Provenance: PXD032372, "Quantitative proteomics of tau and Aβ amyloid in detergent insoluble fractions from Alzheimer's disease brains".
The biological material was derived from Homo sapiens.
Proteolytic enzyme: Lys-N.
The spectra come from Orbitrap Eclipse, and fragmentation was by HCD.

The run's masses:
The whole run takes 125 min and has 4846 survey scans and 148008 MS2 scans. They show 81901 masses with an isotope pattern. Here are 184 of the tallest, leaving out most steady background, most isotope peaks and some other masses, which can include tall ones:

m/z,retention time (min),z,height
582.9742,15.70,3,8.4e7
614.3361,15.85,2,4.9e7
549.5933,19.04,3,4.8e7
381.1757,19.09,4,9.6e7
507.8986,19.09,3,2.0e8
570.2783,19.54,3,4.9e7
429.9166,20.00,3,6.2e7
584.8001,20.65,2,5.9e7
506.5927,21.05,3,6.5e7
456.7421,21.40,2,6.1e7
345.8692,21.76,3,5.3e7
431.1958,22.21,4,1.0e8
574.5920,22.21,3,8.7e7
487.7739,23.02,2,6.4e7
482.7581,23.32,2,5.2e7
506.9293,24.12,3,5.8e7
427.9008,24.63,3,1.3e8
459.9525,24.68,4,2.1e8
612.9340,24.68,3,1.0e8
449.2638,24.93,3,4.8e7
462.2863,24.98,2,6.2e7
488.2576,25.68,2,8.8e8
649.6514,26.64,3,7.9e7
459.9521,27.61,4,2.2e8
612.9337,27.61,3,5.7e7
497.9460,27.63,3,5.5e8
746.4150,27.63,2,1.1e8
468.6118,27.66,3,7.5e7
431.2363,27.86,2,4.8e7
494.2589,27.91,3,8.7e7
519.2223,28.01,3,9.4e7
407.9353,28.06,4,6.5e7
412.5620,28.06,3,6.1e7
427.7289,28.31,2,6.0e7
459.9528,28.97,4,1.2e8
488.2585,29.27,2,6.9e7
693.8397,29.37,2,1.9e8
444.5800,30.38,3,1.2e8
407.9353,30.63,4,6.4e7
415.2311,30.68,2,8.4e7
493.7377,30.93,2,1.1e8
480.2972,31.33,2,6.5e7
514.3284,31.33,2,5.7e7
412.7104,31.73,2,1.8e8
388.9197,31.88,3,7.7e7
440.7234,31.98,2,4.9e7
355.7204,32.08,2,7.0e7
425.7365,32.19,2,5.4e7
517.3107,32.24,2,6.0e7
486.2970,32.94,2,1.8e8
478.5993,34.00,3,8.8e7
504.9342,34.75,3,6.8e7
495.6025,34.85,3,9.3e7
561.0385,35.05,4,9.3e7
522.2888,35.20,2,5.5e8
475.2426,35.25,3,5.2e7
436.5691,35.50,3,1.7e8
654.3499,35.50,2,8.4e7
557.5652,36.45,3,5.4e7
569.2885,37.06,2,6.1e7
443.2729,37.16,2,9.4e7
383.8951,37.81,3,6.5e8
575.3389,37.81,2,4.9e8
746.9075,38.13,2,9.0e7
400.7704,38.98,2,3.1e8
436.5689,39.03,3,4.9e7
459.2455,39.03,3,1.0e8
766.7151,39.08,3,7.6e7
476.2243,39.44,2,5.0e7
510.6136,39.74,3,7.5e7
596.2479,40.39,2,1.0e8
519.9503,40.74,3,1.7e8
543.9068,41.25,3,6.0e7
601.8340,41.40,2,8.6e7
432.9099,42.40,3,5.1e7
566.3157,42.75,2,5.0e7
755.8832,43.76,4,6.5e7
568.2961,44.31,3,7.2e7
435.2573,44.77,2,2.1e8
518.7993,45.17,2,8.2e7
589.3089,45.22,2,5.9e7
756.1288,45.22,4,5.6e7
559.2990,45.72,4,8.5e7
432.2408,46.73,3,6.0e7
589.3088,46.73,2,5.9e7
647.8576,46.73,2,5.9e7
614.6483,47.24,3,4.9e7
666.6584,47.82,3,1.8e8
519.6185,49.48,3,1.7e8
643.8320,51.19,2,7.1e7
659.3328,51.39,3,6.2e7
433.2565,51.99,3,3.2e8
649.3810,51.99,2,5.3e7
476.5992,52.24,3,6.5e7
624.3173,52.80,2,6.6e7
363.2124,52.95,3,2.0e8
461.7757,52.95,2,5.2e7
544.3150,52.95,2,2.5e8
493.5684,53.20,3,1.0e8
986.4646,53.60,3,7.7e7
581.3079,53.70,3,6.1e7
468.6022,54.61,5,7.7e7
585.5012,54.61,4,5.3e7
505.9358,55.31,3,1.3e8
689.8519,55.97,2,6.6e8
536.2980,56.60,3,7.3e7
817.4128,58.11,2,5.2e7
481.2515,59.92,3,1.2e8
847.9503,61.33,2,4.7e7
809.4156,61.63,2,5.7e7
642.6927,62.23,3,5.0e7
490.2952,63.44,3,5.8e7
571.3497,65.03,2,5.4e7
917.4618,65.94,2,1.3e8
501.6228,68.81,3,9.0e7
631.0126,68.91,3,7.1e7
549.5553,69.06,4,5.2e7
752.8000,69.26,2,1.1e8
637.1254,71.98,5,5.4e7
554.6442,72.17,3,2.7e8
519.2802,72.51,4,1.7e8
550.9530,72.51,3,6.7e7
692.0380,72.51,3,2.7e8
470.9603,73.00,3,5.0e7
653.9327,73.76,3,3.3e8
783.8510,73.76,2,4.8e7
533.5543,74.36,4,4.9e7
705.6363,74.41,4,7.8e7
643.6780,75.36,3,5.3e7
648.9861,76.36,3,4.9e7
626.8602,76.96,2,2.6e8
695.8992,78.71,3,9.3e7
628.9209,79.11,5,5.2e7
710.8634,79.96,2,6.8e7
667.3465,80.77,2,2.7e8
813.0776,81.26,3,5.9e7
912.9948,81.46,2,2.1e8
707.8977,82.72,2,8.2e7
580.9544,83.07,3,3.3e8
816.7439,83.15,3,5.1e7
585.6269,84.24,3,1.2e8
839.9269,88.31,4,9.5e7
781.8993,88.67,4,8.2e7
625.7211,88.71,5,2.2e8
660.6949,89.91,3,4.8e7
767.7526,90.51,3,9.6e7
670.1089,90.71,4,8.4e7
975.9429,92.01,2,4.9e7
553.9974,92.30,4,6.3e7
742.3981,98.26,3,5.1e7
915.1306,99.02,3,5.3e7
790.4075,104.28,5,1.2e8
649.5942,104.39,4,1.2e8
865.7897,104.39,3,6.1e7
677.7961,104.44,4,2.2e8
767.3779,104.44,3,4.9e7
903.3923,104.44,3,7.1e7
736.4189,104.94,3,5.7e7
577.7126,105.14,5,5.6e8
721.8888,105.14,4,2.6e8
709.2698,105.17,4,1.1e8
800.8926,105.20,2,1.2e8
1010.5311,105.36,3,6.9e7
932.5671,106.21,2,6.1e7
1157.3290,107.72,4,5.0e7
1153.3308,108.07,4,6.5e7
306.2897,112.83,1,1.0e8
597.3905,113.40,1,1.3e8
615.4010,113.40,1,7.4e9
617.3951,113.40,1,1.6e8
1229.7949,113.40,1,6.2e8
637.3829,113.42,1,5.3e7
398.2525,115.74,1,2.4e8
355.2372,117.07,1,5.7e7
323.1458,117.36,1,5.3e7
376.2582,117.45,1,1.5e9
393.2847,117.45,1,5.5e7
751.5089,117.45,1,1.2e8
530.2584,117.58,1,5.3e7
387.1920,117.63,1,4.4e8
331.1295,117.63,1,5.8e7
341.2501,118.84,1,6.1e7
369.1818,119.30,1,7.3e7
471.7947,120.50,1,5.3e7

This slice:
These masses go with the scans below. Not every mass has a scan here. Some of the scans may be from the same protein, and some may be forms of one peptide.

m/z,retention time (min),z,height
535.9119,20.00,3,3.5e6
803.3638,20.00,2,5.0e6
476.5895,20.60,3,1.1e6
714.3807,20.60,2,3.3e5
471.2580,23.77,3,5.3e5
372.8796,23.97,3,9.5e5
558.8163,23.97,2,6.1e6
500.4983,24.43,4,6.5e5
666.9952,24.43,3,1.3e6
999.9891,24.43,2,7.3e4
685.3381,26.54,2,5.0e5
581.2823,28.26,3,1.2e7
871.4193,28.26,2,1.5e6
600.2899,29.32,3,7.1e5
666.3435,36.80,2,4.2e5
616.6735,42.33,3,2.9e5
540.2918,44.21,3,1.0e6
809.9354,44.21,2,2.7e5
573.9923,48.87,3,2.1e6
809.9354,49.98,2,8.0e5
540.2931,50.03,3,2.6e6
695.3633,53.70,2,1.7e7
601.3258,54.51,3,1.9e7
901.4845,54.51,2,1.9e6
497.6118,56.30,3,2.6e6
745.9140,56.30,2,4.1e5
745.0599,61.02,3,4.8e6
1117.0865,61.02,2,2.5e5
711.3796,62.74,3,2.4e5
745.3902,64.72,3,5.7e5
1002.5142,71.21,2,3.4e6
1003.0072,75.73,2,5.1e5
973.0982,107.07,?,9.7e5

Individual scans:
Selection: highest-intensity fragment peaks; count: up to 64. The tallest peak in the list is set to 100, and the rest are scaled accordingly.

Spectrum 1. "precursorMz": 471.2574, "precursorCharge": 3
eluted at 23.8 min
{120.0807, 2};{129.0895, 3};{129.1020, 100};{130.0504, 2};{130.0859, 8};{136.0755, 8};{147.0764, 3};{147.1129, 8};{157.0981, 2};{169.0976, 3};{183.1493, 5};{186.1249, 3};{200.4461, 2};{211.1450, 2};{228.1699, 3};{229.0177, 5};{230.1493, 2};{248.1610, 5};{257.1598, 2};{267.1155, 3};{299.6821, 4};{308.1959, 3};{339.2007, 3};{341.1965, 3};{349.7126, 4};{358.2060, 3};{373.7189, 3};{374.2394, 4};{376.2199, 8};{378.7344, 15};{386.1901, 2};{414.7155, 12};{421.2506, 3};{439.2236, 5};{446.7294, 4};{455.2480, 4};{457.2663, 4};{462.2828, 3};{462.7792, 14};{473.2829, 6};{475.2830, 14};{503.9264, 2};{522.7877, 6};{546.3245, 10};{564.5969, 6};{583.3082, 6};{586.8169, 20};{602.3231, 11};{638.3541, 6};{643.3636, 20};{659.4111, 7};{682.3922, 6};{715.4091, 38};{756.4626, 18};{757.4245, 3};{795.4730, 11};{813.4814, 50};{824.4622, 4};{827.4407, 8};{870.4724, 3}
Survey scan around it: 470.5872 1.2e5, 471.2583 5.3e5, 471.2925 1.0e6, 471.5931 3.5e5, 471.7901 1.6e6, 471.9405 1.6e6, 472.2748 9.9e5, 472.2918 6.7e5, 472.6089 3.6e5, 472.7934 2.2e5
Call: KTKEGVMYVGAKT
Assignment confidence: strong
From: Gamma-synuclein (SNCG, O76070)
Marked peaks: 136.0755 immonium Y; 230.1493 b2; 248.1610 y2; 358.2060 y4-H2O; 376.2199 y4; 475.2830 y5; 583.3082 y11-NH3^2; 638.3541 y6

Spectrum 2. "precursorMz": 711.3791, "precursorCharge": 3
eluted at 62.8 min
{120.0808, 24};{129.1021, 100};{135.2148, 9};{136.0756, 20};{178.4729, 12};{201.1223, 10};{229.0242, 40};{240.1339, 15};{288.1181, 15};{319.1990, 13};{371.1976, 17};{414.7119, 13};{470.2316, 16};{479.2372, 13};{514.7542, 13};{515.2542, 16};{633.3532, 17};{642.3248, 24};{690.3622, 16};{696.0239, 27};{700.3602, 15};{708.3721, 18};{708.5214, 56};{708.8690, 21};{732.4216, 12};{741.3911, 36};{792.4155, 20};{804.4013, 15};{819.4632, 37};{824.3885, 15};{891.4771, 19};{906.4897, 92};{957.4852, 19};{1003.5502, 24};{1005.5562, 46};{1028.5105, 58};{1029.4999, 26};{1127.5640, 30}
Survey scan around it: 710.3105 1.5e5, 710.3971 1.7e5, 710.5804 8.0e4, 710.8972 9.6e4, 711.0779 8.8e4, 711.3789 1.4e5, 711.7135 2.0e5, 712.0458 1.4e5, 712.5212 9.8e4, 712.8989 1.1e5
Call: KEQANAVSEAVVSSVNTVATK
Assignment confidence: very strong
From: Gamma-synuclein (SNCG, O76070)
Marked peaks: 129.1021 y1-H2O; 201.1223 y4-NH3^2; 240.1339 b2-H2O; 288.1181 internal-SEA; 319.1990 y3; 371.1976 b7^2; 414.7119 b8^2; 470.2316 b9-H2O^2; 479.2372 b9^2; 514.7542 b10^2; 515.2542 b10^2 iso1; 633.3532 y6; 642.3248 b6; 732.4216 y7; 741.3911 b7; 819.4632 y8; 906.4897 y9; 1005.5562 y10; 1028.5105 b10; 1127.5640 b11

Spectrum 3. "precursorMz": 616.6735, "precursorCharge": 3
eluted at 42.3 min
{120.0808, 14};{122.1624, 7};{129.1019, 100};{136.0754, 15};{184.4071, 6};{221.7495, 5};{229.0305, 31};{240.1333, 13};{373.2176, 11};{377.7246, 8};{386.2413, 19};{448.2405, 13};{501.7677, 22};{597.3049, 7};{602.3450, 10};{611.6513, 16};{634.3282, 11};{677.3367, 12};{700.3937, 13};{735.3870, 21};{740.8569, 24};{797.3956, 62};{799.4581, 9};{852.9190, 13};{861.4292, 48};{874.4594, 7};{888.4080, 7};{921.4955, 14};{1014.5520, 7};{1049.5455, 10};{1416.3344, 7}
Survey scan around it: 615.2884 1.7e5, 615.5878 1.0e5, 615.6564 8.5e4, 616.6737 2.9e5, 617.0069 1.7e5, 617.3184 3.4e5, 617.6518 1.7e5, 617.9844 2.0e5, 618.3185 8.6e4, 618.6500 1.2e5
Call: KTKENVVQSVTSVAEKT
Assignment confidence: strong
From: Gamma-synuclein (SNCG, O76070)
Marked peaks: 448.2405 y4; 634.3282 y6; 700.3937 b6; 735.3870 y7; 799.4581 b7; 921.4955 y9; 1014.5520 b9; 1049.5455 y10

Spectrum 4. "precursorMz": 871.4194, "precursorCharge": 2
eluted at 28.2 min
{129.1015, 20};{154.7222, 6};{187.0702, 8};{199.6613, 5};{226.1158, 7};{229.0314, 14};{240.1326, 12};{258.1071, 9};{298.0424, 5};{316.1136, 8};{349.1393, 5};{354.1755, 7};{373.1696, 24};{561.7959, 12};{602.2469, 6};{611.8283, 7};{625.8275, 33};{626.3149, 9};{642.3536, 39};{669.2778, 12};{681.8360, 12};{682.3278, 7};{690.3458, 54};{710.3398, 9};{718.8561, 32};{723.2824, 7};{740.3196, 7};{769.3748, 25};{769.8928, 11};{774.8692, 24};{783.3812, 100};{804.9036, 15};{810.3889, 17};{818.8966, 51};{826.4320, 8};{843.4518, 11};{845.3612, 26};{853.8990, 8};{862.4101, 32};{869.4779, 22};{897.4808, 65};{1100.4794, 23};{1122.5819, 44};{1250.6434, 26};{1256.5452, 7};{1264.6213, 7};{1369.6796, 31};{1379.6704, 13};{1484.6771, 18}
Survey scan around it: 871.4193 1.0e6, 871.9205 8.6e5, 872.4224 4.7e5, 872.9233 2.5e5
Call: KEDLRPSAPQQEGEAS
Assignment confidence: very strong
From: Gamma-synuclein (SNCG, O76070)
Marked peaks: 187.0702 internal-EG; 226.1158 internal-PQ; 240.1326 b2-H2O; 258.1071 internal-QE; 316.1136 internal-EGE; 354.1755 internal-PQQ; 373.1696 b3; 561.7959 b10^2; 602.2469 y6-H2O; 625.8275 b11^2; 642.3536 b5; 669.2778 internal-PQQEGE; 681.8360 b12-NH3^2; 690.3458 b12^2; 710.3398 b13-NH3^2; 718.8561 b13^2; 774.8692 b14-NH3^2; 783.3812 b14^2; 810.3889 b15-NH3^2; 818.8966 b15^2; 826.4320 b7; 845.3612 y8; 862.4101 prec-H2O^2; 869.4779 a8; 897.4808 b8; 1100.4794 y11; 1122.5819 b10; 1250.6434 b11; 1369.6796 y13; 1379.6704 b12; 1484.6771 y14

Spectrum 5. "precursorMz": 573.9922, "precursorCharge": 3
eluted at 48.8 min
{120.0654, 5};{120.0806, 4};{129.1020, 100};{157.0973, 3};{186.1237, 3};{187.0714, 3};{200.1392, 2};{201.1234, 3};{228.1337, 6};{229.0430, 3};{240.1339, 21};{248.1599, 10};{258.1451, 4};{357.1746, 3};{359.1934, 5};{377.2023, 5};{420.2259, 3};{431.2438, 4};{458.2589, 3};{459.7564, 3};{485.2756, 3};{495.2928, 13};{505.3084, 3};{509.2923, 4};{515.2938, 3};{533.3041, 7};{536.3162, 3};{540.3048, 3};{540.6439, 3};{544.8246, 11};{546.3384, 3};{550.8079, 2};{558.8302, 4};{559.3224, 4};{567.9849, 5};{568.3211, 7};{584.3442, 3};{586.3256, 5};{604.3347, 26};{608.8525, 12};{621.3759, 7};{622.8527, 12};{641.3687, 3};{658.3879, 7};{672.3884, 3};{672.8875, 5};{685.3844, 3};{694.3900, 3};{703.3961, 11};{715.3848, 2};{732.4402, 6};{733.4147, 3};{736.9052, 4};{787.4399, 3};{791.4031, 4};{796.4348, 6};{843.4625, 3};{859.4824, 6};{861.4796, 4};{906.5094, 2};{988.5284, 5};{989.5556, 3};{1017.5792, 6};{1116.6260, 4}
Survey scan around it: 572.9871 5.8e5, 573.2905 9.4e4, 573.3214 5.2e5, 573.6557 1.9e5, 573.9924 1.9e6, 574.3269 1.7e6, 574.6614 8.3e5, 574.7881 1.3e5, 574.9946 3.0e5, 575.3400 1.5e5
Call: KGFSIAKEGVVGAVEKT
Assignment confidence: very strong
From: Gamma-synuclein (SNCG, O76070)
Marked peaks: 120.0654 y1; 120.0806 immonium F; 129.1020 internal-GV-CO; 157.0973 internal-GV; 186.1237 b2; 187.0714 internal-EG; 200.1392 internal-AK; 201.1234 internal-SI; 228.1337 internal-VGA; 240.1339 internal-KE-H2O; 248.1599 y2; 258.1451 internal-KE; 357.1746 internal-GAVE; 359.1934 y3-H2O; 377.2023 y3; 420.2259 b4; 431.2438 b8^2; 458.2589 y4-H2O; 459.7564 b9^2; 505.3084 a5; 509.2923 b10^2; 515.2938 b5-H2O; 533.3041 b5; 558.8302 b11^2; 567.9849 prec-H2O^3; 568.3211 prec-NH3^3; 586.3256 b6-H2O; 604.3347 b6; 622.8527 b13^2; 672.3884 b14^2; 672.8875 b14^2 iso1; 685.3844 y7-H2O; 694.3900 y14^2; 703.3961 y7; 732.4402 b7; 736.9052 b15^2; 787.4399 y16-H2O^2; 796.4348 y16^2; 843.4625 b8-H2O; 859.4824 y9; 861.4796 b8; 988.5284 y10; 1017.5792 b10; 1116.6260 b11

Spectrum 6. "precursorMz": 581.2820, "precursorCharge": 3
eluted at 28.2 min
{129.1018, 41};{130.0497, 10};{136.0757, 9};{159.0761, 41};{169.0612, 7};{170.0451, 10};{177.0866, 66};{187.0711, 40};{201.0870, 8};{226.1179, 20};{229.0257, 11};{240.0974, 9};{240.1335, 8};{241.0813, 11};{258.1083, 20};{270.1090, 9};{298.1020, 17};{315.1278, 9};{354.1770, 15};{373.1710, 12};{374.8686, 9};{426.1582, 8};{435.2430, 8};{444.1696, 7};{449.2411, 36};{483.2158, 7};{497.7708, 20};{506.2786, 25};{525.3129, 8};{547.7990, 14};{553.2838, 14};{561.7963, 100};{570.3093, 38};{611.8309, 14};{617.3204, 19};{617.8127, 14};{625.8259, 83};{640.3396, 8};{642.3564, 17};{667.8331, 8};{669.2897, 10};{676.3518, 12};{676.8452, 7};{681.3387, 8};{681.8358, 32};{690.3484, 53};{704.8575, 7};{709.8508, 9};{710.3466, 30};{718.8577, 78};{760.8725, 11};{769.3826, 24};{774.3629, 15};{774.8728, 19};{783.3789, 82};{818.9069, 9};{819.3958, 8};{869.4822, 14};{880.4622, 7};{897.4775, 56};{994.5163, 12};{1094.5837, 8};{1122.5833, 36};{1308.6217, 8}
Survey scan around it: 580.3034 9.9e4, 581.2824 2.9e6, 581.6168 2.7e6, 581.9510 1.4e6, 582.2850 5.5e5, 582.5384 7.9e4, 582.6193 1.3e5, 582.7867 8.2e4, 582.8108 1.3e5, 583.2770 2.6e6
Same neutral mass as scan 4, at another charge and at about the same time. Recurring here: scan 4's b5, b8, b10, b10^2, b11^2, b12^2, b13^2 and b14^2.
Call: KEDLRPSAPQQEGEAS
Assignment confidence: very strong
From: Gamma-synuclein (SNCG, O76070)
Marked peaks: 159.0761 y2-H2O; 169.0612 internal-EG-H2O; 177.0866 y2; 187.0711 internal-EG; 201.0870 internal-EA; 226.1179 internal-PQ; 240.0974 internal-QE-H2O; 240.1335 b2-H2O; 258.1083 internal-QE; 315.1278 internal-QEG; 354.1770 internal-PQQ; 373.1710 b3; 444.1696 internal-QEGE; 449.2411 b8^2; 483.2158 internal-PQQE; 497.7708 b9^2; 553.2838 b10-NH3^2; 561.7963 b10^2; 625.8259 b11^2; 642.3564 b5; 681.3387 b12-H2O^2; 681.8358 b12-NH3^2; 690.3484 b12^2; 709.8508 b13-H2O^2; 710.3466 b13-NH3^2; 718.8577 b13^2; 774.8728 b14-NH3^2; 783.3789 b14^2; 869.4822 a8; 897.4775 b8; 1122.5833 b10

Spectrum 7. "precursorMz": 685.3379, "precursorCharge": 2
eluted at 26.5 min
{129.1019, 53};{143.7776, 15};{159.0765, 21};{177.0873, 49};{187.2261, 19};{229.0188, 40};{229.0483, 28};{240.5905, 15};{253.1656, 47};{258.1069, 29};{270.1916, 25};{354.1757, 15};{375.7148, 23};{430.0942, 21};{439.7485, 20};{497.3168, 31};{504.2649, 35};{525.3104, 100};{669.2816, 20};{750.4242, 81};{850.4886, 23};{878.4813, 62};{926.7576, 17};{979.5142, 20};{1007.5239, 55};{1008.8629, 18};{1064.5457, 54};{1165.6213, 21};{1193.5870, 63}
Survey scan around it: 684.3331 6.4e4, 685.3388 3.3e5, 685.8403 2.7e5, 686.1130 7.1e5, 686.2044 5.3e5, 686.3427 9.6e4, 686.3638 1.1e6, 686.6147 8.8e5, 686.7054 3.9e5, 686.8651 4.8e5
Against scan 6, this peptide measures about 372.16 Da lighter. The peaks in common include scan 6's y2. Shifted by that mass, divided by the ion's charge: scan 6's b5 to 270.1916 (b2 here), b8 to 525.3104 (b5 here), b10 to 750.4242 (b7 here), b10^2 to 375.7148 (b7^2 here), b11^2 to 439.7485 (b8^2 here).
Call: LRPSAPQQEGEAS
Assignment confidence: very strong
From: Gamma-synuclein (SNCG, O76070)
Marked peaks: 159.0765 y2-H2O; 177.0873 y2; 253.1656 b2-NH3; 258.1069 internal-QE; 270.1916 b2; 354.1757 internal-PQQ; 375.7148 b7^2; 439.7485 b8^2; 497.3168 a5; 504.2649 b9^2; 525.3104 b5; 669.2816 internal-PQQEGE; 750.4242 b7; 850.4886 a8; 878.4813 b8; 1007.5239 b9; 1064.5457 b10; 1193.5870 b11

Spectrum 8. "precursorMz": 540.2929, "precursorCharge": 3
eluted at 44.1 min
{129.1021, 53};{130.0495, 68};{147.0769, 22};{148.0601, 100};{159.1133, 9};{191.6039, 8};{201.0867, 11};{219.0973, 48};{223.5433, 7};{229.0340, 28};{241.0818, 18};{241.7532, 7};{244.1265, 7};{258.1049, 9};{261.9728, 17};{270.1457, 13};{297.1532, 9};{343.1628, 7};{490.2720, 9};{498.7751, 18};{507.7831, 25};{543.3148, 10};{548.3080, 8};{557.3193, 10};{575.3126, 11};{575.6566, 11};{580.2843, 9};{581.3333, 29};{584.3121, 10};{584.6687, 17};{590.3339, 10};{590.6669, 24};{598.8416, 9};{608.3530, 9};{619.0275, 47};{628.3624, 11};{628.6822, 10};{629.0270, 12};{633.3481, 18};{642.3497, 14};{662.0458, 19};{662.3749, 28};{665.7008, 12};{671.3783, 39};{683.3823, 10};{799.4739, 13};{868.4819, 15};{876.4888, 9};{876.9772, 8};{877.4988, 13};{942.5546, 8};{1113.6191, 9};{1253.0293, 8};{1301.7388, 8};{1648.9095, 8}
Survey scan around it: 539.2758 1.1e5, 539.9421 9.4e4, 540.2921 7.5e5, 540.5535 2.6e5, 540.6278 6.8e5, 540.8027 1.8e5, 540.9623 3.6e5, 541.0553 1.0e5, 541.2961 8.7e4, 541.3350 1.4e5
Call: KTKENVVQSVTSVAE
Assignment confidence: strong
From: Gamma-synuclein (SNCG, O76070)
Marked peaks: 130.0495 y1-H2O; 148.0601 y1; 201.0867 y2-H2O; 219.0973 y2; 343.1628 internal-ENV; 498.7751 b9-H2O^2; 507.7831 b9^2; 548.3080 b10-H2O^2; 557.3193 b10^2; 584.3121 b5-NH3; 598.8416 b11-H2O^2; 642.3497 b12-H2O^2; 683.3823 b6-NH3; 799.4739 b7; 1113.6191 b10

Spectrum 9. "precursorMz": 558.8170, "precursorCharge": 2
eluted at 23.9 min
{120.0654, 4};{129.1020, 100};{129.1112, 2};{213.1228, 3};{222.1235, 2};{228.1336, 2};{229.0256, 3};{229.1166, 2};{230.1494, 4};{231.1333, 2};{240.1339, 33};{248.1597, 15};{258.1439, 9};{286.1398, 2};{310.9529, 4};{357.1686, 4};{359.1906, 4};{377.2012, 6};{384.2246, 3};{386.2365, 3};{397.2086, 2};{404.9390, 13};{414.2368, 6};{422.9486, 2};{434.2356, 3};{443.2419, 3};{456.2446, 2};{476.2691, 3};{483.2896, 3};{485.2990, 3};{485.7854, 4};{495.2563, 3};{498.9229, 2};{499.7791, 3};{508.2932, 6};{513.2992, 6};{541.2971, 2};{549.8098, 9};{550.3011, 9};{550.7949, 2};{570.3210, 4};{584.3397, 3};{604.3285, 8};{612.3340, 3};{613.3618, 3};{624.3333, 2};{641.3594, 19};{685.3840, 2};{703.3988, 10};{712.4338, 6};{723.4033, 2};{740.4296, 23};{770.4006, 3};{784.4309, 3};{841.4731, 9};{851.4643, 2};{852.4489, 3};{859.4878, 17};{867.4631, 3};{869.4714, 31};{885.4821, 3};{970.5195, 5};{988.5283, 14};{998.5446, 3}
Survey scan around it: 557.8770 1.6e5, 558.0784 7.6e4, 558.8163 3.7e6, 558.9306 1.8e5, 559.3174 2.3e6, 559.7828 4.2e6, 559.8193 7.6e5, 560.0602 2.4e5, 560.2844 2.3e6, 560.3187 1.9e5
Compared with scan 5, the neutral mass is about 603.34 Da lighter. Recurring here: that scan's y1, y2, y3, y7, y9 and y10. Moved by the same mass: that scan's b8 to 258.1439 (b2 here), b10 to 414.2368 (b4 here), b11 to 513.2992 (b5 here).
Call: KEGVVGAVEKT
Assignment confidence: very strong
From: Gamma-synuclein (SNCG, O76070)
Marked peaks: 120.0654 y1; 228.1336 internal-VGA; 229.1166 internal-VE; 230.1494 a2; 231.1333 y2-NH3; 240.1339 b2-H2O; 248.1597 y2; 258.1439 b2; 286.1398 internal-EGV; 359.1906 y3-H2O; 377.2012 y3; 386.2365 a4; 397.2086 b4-NH3; 414.2368 b4; 476.2691 y4; 513.2992 b5; 549.8098 prec-H2O^2; 550.3011 prec-NH3^2; 570.3210 b6; 604.3285 y6; 613.3618 a7; 624.3333 b7-NH3; 641.3594 b7; 685.3840 y7-H2O; 703.3988 y7; 712.4338 a8; 723.4033 b8-NH3; 740.4296 b8; 841.4731 y9-H2O; 851.4643 b9-H2O; 852.4489 b9-NH3; 859.4878 y9; 869.4714 b9; 970.5195 y10-H2O; 988.5283 y10

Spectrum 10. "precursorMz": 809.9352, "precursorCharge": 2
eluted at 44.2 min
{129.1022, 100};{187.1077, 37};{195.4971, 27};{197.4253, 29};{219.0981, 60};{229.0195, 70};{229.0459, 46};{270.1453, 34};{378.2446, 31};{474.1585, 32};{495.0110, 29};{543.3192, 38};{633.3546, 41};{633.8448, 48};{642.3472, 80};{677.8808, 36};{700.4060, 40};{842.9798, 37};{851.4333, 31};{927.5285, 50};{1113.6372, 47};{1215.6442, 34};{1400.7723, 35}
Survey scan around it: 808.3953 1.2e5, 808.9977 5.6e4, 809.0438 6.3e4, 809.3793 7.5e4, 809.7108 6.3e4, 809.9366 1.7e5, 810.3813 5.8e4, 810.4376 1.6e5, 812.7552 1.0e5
Call: KTKENVVQSVTSVAE
Assignment confidence: strong
From: Gamma-synuclein (SNCG, O76070)
Marked peaks: 219.0981 y2; 642.3472 b12-H2O^2; 700.4060 b6; 927.5285 b8; 1113.6372 b10; 1400.7723 b13

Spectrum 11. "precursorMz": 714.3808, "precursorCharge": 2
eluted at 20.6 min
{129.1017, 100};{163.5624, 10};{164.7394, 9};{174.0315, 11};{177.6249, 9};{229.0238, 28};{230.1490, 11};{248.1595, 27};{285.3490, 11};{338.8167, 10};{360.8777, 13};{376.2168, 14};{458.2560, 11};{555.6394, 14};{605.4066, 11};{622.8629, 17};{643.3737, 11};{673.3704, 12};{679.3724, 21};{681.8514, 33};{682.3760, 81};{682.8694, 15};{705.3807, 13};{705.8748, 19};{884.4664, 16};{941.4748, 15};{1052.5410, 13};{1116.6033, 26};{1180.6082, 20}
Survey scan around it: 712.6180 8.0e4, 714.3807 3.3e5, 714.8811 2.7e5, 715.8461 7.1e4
Relative to scan 1, the neutral mass is about 16.00 Da heavier. The peaks in common include scan 1's b2, y2 and y4.
Call: KTKEGVM[Oxidation]YVGAKT
Assignment confidence: very strong
From: Gamma-synuclein (SNCG, O76070)
Marked peaks: 230.1490 b2; 248.1595 y2; 376.2168 y4; 458.2560 y5-NH3; 643.3737 b6; 682.3760 prec-CH4SO^2; 705.3807 prec-H2O^2; 705.8748 prec-NH3^2; 941.4748 y9; 1052.5410 b9; 1116.6033 b11-CH4SO; 1180.6082 b11

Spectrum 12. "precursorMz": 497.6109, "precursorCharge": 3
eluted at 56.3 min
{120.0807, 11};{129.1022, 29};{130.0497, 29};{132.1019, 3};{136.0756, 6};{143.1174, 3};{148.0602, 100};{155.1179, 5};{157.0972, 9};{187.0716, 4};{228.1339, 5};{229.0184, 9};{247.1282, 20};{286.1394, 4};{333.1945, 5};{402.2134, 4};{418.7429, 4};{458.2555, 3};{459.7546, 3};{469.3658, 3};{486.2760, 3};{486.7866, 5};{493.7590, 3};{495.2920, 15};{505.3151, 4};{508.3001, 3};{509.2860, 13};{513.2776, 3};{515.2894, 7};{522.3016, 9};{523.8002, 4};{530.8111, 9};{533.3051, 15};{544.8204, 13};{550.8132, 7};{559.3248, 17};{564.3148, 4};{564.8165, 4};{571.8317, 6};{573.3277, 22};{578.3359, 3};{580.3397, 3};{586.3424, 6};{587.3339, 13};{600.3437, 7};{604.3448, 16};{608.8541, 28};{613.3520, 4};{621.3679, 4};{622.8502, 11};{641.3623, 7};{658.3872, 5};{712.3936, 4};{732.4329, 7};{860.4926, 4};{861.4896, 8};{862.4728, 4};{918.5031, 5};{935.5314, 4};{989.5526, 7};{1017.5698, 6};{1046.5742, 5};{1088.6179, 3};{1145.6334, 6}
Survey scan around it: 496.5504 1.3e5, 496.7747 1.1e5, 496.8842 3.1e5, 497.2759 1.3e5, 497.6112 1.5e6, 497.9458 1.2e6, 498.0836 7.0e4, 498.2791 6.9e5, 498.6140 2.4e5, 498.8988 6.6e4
Against scan 5, this peptide measures about 229.14 Da lighter. Recurring here: that scan's b5, b6, b7, b8, b9^2, b10, b10^2 and b13^2. Moved by the same mass: that scan's y3 to 148.0602 (y1 here).
Call: KGFSIAKEGVVGAVE
Assignment confidence: very strong
From: Gamma-synuclein (SNCG, O76070)
Marked peaks: 120.0807 immonium F; 129.1022 internal-GV-CO; 130.0497 y1-H2O; 148.0602 y1; 157.0972 internal-GV; 187.0716 internal-EG; 228.1339 internal-VGA; 247.1282 y2; 286.1394 internal-EGV; 333.1945 b3; 402.2134 b4-H2O; 459.7546 b9^2; 505.3151 a5; 509.2860 b10^2; 515.2894 b5-H2O; 533.3051 b5; 573.3277 y6; 578.3359 b12-H2O^2; 586.3424 b6-H2O; 587.3339 b12^2; 604.3448 b6; 622.8502 b13^2; 732.4329 b7; 861.4896 b8; 918.5031 b9; 1017.5698 b10

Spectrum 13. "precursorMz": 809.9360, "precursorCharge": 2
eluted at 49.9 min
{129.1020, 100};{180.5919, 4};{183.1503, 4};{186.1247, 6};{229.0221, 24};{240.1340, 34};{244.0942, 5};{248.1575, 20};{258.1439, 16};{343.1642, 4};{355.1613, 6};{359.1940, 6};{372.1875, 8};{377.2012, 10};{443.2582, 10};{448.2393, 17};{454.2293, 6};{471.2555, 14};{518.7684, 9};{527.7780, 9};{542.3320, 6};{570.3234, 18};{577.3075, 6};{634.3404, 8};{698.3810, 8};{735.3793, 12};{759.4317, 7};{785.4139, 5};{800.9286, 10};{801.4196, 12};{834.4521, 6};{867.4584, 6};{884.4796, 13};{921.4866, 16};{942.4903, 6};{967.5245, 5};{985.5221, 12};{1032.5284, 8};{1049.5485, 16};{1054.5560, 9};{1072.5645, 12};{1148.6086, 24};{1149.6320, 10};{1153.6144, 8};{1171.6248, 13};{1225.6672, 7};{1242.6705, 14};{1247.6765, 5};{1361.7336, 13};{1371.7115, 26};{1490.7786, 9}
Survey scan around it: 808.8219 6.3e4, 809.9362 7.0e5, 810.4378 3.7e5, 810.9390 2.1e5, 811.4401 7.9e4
Compared with scan 3, the neutral mass is about 229.14 Da lighter. Recurring here: scan 3's y4, y6, y7, y9 and y10. Moved by the same mass: that scan's b6 to 471.2555 (b4 here), b7 to 570.3234 (b5 here), b9 to 785.4139 (b7 here).
Call: KENVVQSVTSVAEKT
Assignment confidence: very strong
From: Gamma-synuclein (SNCG, O76070)
Marked peaks: 240.1340 b2-H2O; 244.0942 internal-EN; 248.1575 y2; 258.1439 b2; 355.1613 b3-NH3; 359.1940 y3-H2O; 372.1875 b3; 377.2012 y3; 443.2582 a4; 448.2393 y4; 454.2293 b4-NH3; 471.2555 b4; 527.7780 b10-H2O^2; 542.3320 a5; 570.3234 b5; 577.3075 b11-H2O^2; 634.3404 y6; 698.3810 b6; 735.3793 y7; 785.4139 b7; 800.9286 prec-H2O^2; 801.4196 prec-NH3^2; 834.4521 y8; 867.4584 b8-NH3; 884.4796 b8; 921.4866 y9; 967.5245 b9-H2O; 985.5221 b9; 1032.5284 y10-NH3; 1049.5485 y10; 1054.5560 b10-H2O; 1072.5645 b10; 1148.6086 y11; 1153.6144 b11-H2O; 1171.6248 b11; 1242.6705 b12; 1247.6765 y12; 1361.7336 y13; 1371.7115 b13; 1490.7786 y14

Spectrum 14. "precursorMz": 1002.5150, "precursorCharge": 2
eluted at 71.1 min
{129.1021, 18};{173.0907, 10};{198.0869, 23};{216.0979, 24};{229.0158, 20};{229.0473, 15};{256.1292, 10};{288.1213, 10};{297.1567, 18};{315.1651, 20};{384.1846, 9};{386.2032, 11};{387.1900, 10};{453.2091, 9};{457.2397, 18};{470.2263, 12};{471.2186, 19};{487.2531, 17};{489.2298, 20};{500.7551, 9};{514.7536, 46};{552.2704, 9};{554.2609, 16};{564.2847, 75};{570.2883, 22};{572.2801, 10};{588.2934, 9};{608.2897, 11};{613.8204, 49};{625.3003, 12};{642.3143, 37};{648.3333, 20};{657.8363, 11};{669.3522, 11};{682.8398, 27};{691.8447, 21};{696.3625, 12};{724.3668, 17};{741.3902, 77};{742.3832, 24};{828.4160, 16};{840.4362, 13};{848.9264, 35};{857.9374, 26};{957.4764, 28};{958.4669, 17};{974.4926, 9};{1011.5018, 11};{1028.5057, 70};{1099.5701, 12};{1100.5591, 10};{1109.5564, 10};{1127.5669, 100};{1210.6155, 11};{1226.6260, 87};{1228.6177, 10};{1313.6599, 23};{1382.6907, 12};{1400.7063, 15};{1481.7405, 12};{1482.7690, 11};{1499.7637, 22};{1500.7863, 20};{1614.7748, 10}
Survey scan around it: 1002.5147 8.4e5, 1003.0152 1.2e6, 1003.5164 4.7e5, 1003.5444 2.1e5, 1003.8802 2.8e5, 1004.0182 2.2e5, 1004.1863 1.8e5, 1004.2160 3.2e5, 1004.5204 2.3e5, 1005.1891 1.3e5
Against scan 2, the neutral mass is about 128.10 Da lighter. The peaks in common include scan 2's b6, b7, b10, b10^2 and b11.
Call: KEQANAVSEAVVSSVNTVAT
Assignment confidence: very strong
From: Gamma-synuclein (SNCG, O76070)
Marked peaks: 173.0907 y2-H2O; 198.0869 internal-NT-H2O; 216.0979 internal-NT; 297.1567 internal-VNT-H2O; 315.1651 internal-VNT; 386.2032 b3; 457.2397 b4; 487.2531 y5-H2O; 514.7536 b10^2; 554.2609 b5-NH3; 564.2847 b11^2; 613.8204 b12^2; 625.3003 b6-NH3; 642.3143 b6; 648.3333 b13-H2O^2; 691.8447 b14-H2O^2; 724.3668 b7-NH3; 741.3902 b7; 828.4160 b8; 848.9264 b17-H2O^2; 857.9374 b17^2; 957.4764 b9; 1028.5057 b10; 1099.5701 a11; 1109.5564 b11-H2O; 1127.5669 b11; 1226.6260 b12; 1313.6599 b13; 1382.6907 b14-H2O; 1400.7063 b14; 1481.7405 b15-H2O; 1482.7690 b15-NH3; 1499.7637 b15

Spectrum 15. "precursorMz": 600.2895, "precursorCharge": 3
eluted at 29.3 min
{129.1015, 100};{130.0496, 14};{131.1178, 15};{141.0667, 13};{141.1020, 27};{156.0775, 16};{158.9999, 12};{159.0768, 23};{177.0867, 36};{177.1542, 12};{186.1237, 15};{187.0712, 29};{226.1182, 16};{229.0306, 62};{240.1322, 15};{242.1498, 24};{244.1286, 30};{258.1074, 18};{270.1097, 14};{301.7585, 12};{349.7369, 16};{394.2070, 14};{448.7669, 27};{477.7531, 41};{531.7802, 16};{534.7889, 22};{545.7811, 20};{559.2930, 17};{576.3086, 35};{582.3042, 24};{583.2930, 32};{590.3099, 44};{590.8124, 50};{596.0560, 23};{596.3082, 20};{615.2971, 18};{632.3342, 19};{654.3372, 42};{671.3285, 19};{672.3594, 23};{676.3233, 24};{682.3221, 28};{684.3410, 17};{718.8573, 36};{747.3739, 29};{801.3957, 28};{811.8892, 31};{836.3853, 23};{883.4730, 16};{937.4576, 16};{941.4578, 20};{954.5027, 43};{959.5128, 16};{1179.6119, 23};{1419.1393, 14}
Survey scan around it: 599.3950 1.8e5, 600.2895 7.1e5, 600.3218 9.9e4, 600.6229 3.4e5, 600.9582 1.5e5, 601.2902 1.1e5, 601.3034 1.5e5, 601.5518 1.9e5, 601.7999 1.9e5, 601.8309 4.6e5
Call: KE[Carbamidomethyl]DLRPSAPQQEGEAS
Assignment confidence: very weak
Other possibilities: KED[Carbamidomethyl]LRPSAPQQEGEAS [very weak]; K[Carbamidomethyl]EDLRPSAPQQEGEAS [very weak]; [Carbamidomethyl]-KEDLRPSAPQQEGEAS [very weak]
The peaks do not settle the modification site.
From: Gamma-synuclein (SNCG, O76070), if the peptide is right
Marked peaks (top candidate): 159.0768 y2-H2O; 177.0867 y2; 258.1074 internal-GEA; 477.7531 b8^2; 590.3099 b10^2; 590.8124 b10^2 iso1; 654.3372 b11^2; 676.3233 y13-H2O^2; 718.8573 b12^2; 747.3739 b13^2; 811.8892 b14^2; 883.4730 b7; 954.5027 b8; 1179.6119 b10

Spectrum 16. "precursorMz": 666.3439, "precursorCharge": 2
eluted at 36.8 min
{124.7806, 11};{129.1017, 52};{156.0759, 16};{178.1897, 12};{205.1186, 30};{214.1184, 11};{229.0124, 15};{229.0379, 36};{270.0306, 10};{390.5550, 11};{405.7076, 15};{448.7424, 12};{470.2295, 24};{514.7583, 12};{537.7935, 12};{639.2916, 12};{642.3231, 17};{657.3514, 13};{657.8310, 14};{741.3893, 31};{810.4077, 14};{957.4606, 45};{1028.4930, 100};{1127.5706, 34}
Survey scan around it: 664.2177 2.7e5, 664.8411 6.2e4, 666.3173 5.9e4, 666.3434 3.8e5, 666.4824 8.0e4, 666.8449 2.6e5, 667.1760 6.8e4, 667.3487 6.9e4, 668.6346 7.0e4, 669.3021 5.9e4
Relative to scan 14, the neutral mass is about 672.34 Da lighter. Shared peaks include that scan's b6, b7, b9, b10, b10^2 and b11.
Call: KEQANAVSEAVVS
Assignment confidence: strong
From: Gamma-synuclein (SNCG, O76070)
Marked peaks: 205.1186 y2; 405.7076 b8-H2O^2; 470.2295 b9-H2O^2; 514.7583 b10^2; 642.3231 b6; 657.8310 prec-NH3^2; 741.3893 b7; 810.4077 b8-H2O; 957.4606 b9; 1028.4930 b10; 1127.5706 b11

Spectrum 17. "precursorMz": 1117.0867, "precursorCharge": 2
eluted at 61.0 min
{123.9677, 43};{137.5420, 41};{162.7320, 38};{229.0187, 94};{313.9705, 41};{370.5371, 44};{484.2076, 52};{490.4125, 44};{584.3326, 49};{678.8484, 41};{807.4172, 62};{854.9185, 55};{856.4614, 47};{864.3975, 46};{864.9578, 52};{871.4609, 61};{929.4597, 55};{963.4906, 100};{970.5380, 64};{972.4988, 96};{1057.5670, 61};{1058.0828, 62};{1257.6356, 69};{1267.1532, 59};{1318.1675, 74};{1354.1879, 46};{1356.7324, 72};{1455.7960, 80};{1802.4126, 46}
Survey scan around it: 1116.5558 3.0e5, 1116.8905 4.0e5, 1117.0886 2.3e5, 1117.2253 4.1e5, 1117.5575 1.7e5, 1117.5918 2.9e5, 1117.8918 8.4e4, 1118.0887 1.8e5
Compared with scan 14, this peptide measures about 229.14 Da heavier. Shifted by that mass: that scan's b6 to 871.4609 (b8 here), b7 to 970.5380 (b9 here), b8 to 1057.5670 (b10 here), b10 to 1257.6356 (b12 here), b11 to 1356.7324 (b13 here).
Call: KTKEQANAVSEAVVSSVNTVAT
Assignment confidence: strong
From: Gamma-synuclein (SNCG, O76070)
Marked peaks: 678.8484 b13^2; 856.4614 b17-NH3^2; 864.9578 b17^2; 871.4609 b8; 963.4906 b19-H2O^2; 970.5380 b9; 972.4988 b19^2; 1057.5670 b10; 1257.6356 b12; 1356.7324 b13; 1455.7960 b14

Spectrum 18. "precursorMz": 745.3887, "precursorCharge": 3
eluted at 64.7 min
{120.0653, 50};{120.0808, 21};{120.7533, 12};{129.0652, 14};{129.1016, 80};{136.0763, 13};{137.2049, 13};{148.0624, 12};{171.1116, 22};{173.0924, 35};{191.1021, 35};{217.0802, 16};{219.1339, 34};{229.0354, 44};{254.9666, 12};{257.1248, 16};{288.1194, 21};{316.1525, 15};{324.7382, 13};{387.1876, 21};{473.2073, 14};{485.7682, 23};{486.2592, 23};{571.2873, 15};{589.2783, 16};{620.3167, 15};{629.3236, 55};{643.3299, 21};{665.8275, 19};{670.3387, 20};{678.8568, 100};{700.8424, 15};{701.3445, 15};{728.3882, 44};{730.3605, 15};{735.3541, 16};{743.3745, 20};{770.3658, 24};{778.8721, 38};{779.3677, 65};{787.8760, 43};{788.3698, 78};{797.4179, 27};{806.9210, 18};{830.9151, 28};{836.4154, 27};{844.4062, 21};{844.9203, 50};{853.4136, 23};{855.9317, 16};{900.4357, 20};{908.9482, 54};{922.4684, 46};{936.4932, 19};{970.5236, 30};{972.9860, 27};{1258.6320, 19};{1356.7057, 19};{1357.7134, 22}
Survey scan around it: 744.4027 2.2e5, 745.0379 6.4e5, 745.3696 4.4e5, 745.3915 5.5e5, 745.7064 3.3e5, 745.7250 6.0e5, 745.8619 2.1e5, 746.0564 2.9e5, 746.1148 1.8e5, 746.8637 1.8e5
Relative to scan 17, the neutral mass is about 0.99 Da heavier. Shared peaks include that scan's b9, b13 and b13^2. Moved by the same mass, divided by the ion's charge: scan 17's b19^2 to 972.9860.
Call: KTKEQANAVSEAVVSSVN[Deamidated]TVAT
Assignment confidence: strong
From: Gamma-synuclein (SNCG, O76070)
Marked peaks: 120.0653 y1; 171.1116 b3-NH3^2; 173.0924 y2-H2O; 191.1021 y2; 257.1248 internal-ANA; 288.1194 internal-SEA; 387.1876 internal-AVSE; 485.7682 b9^2; 620.3167 b12-H2O^2; 629.3236 b12^2; 670.3387 b13-NH3^2; 678.8568 b13^2; 728.3882 b14^2; 779.3677 y8; 922.4684 b18^2; 970.5236 b9; 972.9860 b19^2; 1356.7057 b13; 1357.7134 b13 iso1

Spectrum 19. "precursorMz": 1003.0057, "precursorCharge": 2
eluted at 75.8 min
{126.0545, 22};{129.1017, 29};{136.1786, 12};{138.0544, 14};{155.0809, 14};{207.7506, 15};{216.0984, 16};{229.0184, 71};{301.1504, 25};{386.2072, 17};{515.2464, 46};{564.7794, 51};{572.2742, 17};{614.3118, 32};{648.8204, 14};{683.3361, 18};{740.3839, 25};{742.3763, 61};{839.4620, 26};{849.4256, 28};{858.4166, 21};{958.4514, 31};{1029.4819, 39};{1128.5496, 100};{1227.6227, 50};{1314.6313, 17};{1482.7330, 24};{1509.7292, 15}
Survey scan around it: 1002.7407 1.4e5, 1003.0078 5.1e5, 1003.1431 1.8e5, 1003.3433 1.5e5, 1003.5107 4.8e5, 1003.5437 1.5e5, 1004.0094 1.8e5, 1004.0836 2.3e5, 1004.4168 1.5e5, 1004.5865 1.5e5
Relative to scan 14, this peptide measures about 0.98 Da heavier. The peaks in common include that scan's b3. Moved by the same mass, divided by the ion's charge: scan 14's b7 to 742.3763, b9 to 958.4514, b10 to 1029.4819, b10^2 to 515.2464, b11 to 1128.5496.
Call: KEQAN[Deamidated]AVSEAVVSSVNTVAT
Assignment confidence: moderate
Other possibilities: KEQ[Deamidated]ANAVSEAVVSSVNTVAT [very weak]
The peaks do not settle the modification site.
From: Gamma-synuclein (SNCG, O76070)
Marked peaks (top candidate): 216.0984 internal-NT; 301.1504 internal-SVN; 386.2072 b3; 515.2464 b10^2; 564.7794 b11^2; 572.2742 b5; 614.3118 b12^2; 648.8204 b13-H2O^2; 742.3763 b7; 849.4256 b17-H2O^2; 858.4166 b17^2; 958.4514 b9; 1029.4819 b10; 1128.5496 b11; 1227.6227 b12; 1314.6313 b13; 1482.7330 b15-H2O

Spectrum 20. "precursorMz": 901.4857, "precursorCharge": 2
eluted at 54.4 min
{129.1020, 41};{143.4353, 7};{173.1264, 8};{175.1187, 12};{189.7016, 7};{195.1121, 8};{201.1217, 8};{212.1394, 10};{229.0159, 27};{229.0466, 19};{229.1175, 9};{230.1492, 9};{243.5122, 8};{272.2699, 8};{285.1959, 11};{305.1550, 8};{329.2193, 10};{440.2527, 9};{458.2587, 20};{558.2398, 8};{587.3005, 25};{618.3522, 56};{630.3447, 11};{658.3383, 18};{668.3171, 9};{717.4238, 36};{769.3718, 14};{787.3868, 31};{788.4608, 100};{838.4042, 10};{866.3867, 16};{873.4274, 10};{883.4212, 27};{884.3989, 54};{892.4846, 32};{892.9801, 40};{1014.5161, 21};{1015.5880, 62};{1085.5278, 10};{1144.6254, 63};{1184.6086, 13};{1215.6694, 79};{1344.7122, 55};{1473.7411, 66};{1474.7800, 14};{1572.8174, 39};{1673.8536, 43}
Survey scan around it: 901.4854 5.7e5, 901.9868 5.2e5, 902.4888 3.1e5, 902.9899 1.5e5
Call: KTVEEAENIAVTSGVVR
Assignment confidence: very strong
From: Gamma-synuclein (SNCG, O76070)
Marked peaks: 173.1264 internal-TV-CO; 175.1187 y1; 201.1217 internal-TV; 212.1394 b2-H2O; 229.1175 internal-VE; 230.1492 b2; 329.2193 b3; 440.2527 b4-H2O; 458.2587 b4; 587.3005 b5; 618.3522 y6; 630.3447 a6; 658.3383 b6; 717.4238 y7; 769.3718 b7-H2O; 787.3868 b7; 788.4608 y8; 883.4212 b8-H2O; 884.3989 b8-NH3; 892.4846 prec-H2O^2; 892.9801 prec-NH3^2; 1014.5161 b9; 1015.5880 y10; 1085.5278 b10; 1144.6254 y11; 1184.6086 b11; 1215.6694 y12; 1344.7122 y13; 1473.7411 y14; 1572.8174 y15; 1673.8536 y16

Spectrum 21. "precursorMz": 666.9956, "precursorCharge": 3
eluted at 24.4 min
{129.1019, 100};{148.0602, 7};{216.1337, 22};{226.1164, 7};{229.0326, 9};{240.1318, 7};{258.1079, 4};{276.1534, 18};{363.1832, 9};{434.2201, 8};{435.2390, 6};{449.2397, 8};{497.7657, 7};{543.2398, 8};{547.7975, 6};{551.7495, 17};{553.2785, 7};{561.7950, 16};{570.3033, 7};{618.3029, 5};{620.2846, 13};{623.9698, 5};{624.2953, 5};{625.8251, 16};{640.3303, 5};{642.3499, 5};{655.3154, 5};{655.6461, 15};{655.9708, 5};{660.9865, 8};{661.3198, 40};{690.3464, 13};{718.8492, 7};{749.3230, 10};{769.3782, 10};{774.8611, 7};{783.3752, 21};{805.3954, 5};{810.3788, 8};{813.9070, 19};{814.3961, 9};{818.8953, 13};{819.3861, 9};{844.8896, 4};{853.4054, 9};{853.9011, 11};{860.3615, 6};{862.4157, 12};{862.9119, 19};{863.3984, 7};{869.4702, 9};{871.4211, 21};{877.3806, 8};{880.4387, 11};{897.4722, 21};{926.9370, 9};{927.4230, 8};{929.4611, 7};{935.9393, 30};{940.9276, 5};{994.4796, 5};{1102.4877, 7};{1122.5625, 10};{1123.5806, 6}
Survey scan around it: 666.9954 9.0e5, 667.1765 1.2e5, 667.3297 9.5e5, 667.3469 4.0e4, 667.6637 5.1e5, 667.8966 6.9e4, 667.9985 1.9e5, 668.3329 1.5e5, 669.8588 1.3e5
Compared with scan 4, this peptide measures about 257.14 Da heavier. Recurring here: scan 4's b8, b10, b10^2, b11^2, b12^2, b13^2, b14^2 and b15^2. Moved by the same mass: scan 4's y8 to 1102.4877 (y10 here).
Call: KEDLRPSAPQQEGEASKE
Assignment confidence: very strong
From: Gamma-synuclein (SNCG, O76070)
Marked peaks: 148.0602 y1; 216.1337 internal-SK; 226.1164 internal-PQ; 240.1318 b2-H2O; 258.1079 internal-QE; 276.1534 y2; 363.1832 y3; 434.2201 y4; 449.2397 b8^2; 497.7657 b9^2; 543.2398 y10-NH3^2; 551.7495 y10^2; 553.2785 b10-NH3^2; 561.7950 b10^2; 620.2846 y6; 624.2953 y17^3; 625.8251 b11^2; 642.3499 b5; 660.9865 prec-H2O^3; 661.3198 prec-NH3^3; 690.3464 b12^2; 718.8492 b13^2; 749.3230 y7; 774.8611 b14-NH3^2; 783.3752 b14^2; 805.3954 y15-NH3^2; 810.3788 b15-NH3^2; 813.9070 y15^2; 818.8953 b15^2; 853.4054 b16-H2O^2; 853.9011 b16-NH3^2; 860.3615 y8-NH3; 862.4157 b16^2; 862.9119 y16-NH3^2; 871.4211 y16^2; 877.3806 y8; 880.4387 b8-NH3; 897.4722 b8; 926.9370 y17-H2O^2; 927.4230 y17-NH3^2; 935.9393 y17^2; 1102.4877 y10; 1122.5625 b10

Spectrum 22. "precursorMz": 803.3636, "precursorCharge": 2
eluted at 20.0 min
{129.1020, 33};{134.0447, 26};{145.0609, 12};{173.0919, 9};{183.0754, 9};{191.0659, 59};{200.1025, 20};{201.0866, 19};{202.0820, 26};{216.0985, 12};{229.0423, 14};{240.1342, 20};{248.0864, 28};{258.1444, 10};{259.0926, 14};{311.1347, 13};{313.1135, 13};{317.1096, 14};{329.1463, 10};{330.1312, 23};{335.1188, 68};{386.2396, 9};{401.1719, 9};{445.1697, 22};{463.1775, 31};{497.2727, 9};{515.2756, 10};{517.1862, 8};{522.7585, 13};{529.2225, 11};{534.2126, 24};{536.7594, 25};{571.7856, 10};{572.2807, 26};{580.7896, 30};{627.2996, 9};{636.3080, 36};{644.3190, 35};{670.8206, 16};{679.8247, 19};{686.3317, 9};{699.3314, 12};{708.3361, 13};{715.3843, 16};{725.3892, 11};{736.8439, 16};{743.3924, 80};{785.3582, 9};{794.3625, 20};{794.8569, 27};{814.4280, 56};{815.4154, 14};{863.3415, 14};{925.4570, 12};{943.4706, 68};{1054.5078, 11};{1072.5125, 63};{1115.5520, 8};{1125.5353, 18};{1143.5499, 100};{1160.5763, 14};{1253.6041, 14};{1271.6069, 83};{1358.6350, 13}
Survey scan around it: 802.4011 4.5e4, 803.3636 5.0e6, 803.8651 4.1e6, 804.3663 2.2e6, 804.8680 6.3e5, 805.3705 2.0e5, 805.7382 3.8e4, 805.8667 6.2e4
Call: KEKEEVAEEAQSGGD
Assignment confidence: very strong
From: Gamma-synuclein (SNCG, O76070)
Marked peaks: 134.0447 y1; 145.0609 internal-SG; 173.0919 internal-AE-CO; 183.0754 internal-AE-H2O; 191.0659 y2; 200.1025 internal-AQ; 201.0866 internal-AE; 202.0820 internal-SGG; 216.0985 internal-QS; 240.1342 b2-H2O; 248.0864 y3; 258.1444 b2; 259.0926 internal-EE; 311.1347 internal-EAQ-H2O; 317.1096 y4-H2O; 329.1463 internal-EAQ; 330.1312 internal-AEE; 335.1188 y4; 386.2396 b3; 445.1697 y5-H2O; 463.1775 y5; 497.2727 b4-H2O; 515.2756 b4; 517.1862 y6-NH3; 534.2126 y6; 536.7594 b9^2; 572.2807 b10^2; 627.2996 b5-NH3; 636.3080 b11^2; 644.3190 b5; 670.8206 b12-H2O^2; 679.8247 b12^2; 699.3314 b13-H2O^2; 708.3361 b13^2; 736.8439 b14^2; 743.3924 b6; 794.3625 prec-H2O^2; 794.8569 prec-NH3^2; 814.4280 b7; 863.3415 y9; 925.4570 b8-H2O; 943.4706 b8; 1054.5078 b9-H2O; 1072.5125 b9; 1115.5520 a10; 1125.5353 b10-H2O; 1143.5499 b10; 1253.6041 b11-H2O; 1271.6069 b11; 1358.6350 b12

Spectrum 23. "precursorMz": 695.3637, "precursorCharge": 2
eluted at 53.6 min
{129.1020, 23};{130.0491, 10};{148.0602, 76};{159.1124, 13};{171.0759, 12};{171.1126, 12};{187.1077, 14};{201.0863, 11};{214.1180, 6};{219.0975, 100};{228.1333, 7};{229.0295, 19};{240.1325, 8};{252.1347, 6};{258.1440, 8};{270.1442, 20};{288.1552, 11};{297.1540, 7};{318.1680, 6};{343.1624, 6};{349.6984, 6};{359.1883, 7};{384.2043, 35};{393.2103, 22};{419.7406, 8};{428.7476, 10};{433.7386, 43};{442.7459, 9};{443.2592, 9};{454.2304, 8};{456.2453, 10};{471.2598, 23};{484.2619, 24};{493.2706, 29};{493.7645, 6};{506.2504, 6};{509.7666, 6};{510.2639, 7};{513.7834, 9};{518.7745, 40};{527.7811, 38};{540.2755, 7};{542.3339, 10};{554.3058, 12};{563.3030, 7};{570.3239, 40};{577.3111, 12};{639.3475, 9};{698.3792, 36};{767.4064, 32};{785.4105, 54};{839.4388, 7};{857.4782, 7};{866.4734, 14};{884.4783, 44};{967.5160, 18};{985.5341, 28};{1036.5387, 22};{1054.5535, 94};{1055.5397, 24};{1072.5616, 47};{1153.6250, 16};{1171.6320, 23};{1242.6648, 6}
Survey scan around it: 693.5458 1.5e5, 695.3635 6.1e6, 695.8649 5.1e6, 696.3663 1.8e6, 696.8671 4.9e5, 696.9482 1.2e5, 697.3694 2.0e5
Against scan 10, the neutral mass is about 229.14 Da lighter. The peaks in common include scan 10's y2. Shifted by that mass: scan 10's b6 to 471.2598 (b4 here), b8 to 698.3792 (b6 here), b10 to 884.4783 (b8 here), b13 to 1171.6320 (b11 here).
Call: KENVVQSVTSVAE
Assignment confidence: very strong
From: Gamma-synuclein (SNCG, O76070)
Marked peaks: 130.0491 y1-H2O; 148.0602 y1; 159.1124 internal-SV-CO; 171.1126 internal-VA; 187.1077 internal-SV; 201.0863 y2-H2O; 214.1180 internal-NV; 219.0975 y2; 228.1333 internal-VQ; 240.1325 b2-H2O; 258.1440 b2; 270.1442 internal-SVT-H2O; 288.1552 internal-SVT; 318.1680 y3; 343.1624 internal-ENV; 349.6984 b6^2; 384.2043 b7-H2O^2; 393.2103 b7^2; 433.7386 b8-H2O^2; 442.7459 b8^2; 443.2592 a4; 454.2304 b4-NH3; 471.2598 b4; 484.2619 b9-H2O^2; 493.2706 b9^2; 506.2504 y5; 527.7811 b10-H2O^2; 570.3239 b5; 577.3111 b11-H2O^2; 698.3792 b6; 767.4064 b7-H2O; 785.4105 b7; 866.4734 b8-H2O; 884.4783 b8; 967.5160 b9-H2O; 985.5341 b9; 1054.5535 b10-H2O; 1055.5397 b10-NH3; 1072.5616 b10; 1153.6250 b11-H2O; 1171.6320 b11; 1242.6648 b12

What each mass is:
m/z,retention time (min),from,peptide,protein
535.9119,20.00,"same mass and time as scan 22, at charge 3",KEKEEVAEEAQSGGD,SNCG
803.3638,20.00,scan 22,KEKEEVAEEAQSGGD,SNCG
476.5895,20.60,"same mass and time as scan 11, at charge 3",KTKEGVM[Oxidation]YVGAKT,SNCG
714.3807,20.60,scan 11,KTKEGVM[Oxidation]YVGAKT,SNCG
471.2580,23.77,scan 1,KTKEGVMYVGAKT,SNCG
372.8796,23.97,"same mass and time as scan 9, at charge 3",KEGVVGAVEKT,SNCG
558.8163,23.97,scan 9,KEGVVGAVEKT,SNCG
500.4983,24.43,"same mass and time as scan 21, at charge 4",KEDLRPSAPQQEGEASKE,SNCG
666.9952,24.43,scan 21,KEDLRPSAPQQEGEASKE,SNCG
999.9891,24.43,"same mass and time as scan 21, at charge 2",KEDLRPSAPQQEGEASKE,SNCG
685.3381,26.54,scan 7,LRPSAPQQEGEAS,SNCG
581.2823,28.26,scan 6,KEDLRPSAPQQEGEAS,SNCG
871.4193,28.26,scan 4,KEDLRPSAPQQEGEAS,SNCG
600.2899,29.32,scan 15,KE[Carbamidomethyl]DLRPSAPQQEGEAS (only a guess),"SNCG, if the peptide is right"
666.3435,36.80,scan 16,KEQANAVSEAVVS,SNCG
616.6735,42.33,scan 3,KTKENVVQSVTSVAEKT,SNCG
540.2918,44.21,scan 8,KTKENVVQSVTSVAE,SNCG
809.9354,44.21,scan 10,KTKENVVQSVTSVAE,SNCG
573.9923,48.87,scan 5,KGFSIAKEGVVGAVEKT,SNCG
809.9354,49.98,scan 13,KENVVQSVTSVAEKT,SNCG
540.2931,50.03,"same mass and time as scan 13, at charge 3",KENVVQSVTSVAEKT,SNCG
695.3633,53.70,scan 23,KENVVQSVTSVAE,SNCG
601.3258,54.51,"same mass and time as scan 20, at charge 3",KTVEEAENIAVTSGVVR,SNCG
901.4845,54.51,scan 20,KTVEEAENIAVTSGVVR,SNCG
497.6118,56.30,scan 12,KGFSIAKEGVVGAVE,SNCG
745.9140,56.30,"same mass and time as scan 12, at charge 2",KGFSIAKEGVVGAVE,SNCG
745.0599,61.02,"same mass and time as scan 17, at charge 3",KTKEQANAVSEAVVSSVNTVAT,SNCG
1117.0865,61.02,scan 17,KTKEQANAVSEAVVSSVNTVAT,SNCG
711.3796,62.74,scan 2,KEQANAVSEAVVSSVNTVATK,SNCG
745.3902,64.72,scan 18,KTKEQANAVSEAVVSSVN[Deamidated]TVAT,SNCG
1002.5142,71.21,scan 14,KEQANAVSEAVVSSVNTVAT,SNCG
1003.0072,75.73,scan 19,KEQAN[Deamidated]AVSEAVVSSVNTVAT (site uncertain),SNCG
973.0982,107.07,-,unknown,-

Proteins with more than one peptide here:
- Scans 1, 2, 3, 4, 5, 6, 7, 8, 9, 10, 11, 12, 13, 14, 16, 17, 18, 19, 20, 21, 22 and 23: 17 peptides of Gamma-synuclein (SNCG, O76070). These scans cover residues 6-22 and 32-127 of its 127 residues. Scan 15 may belong here too.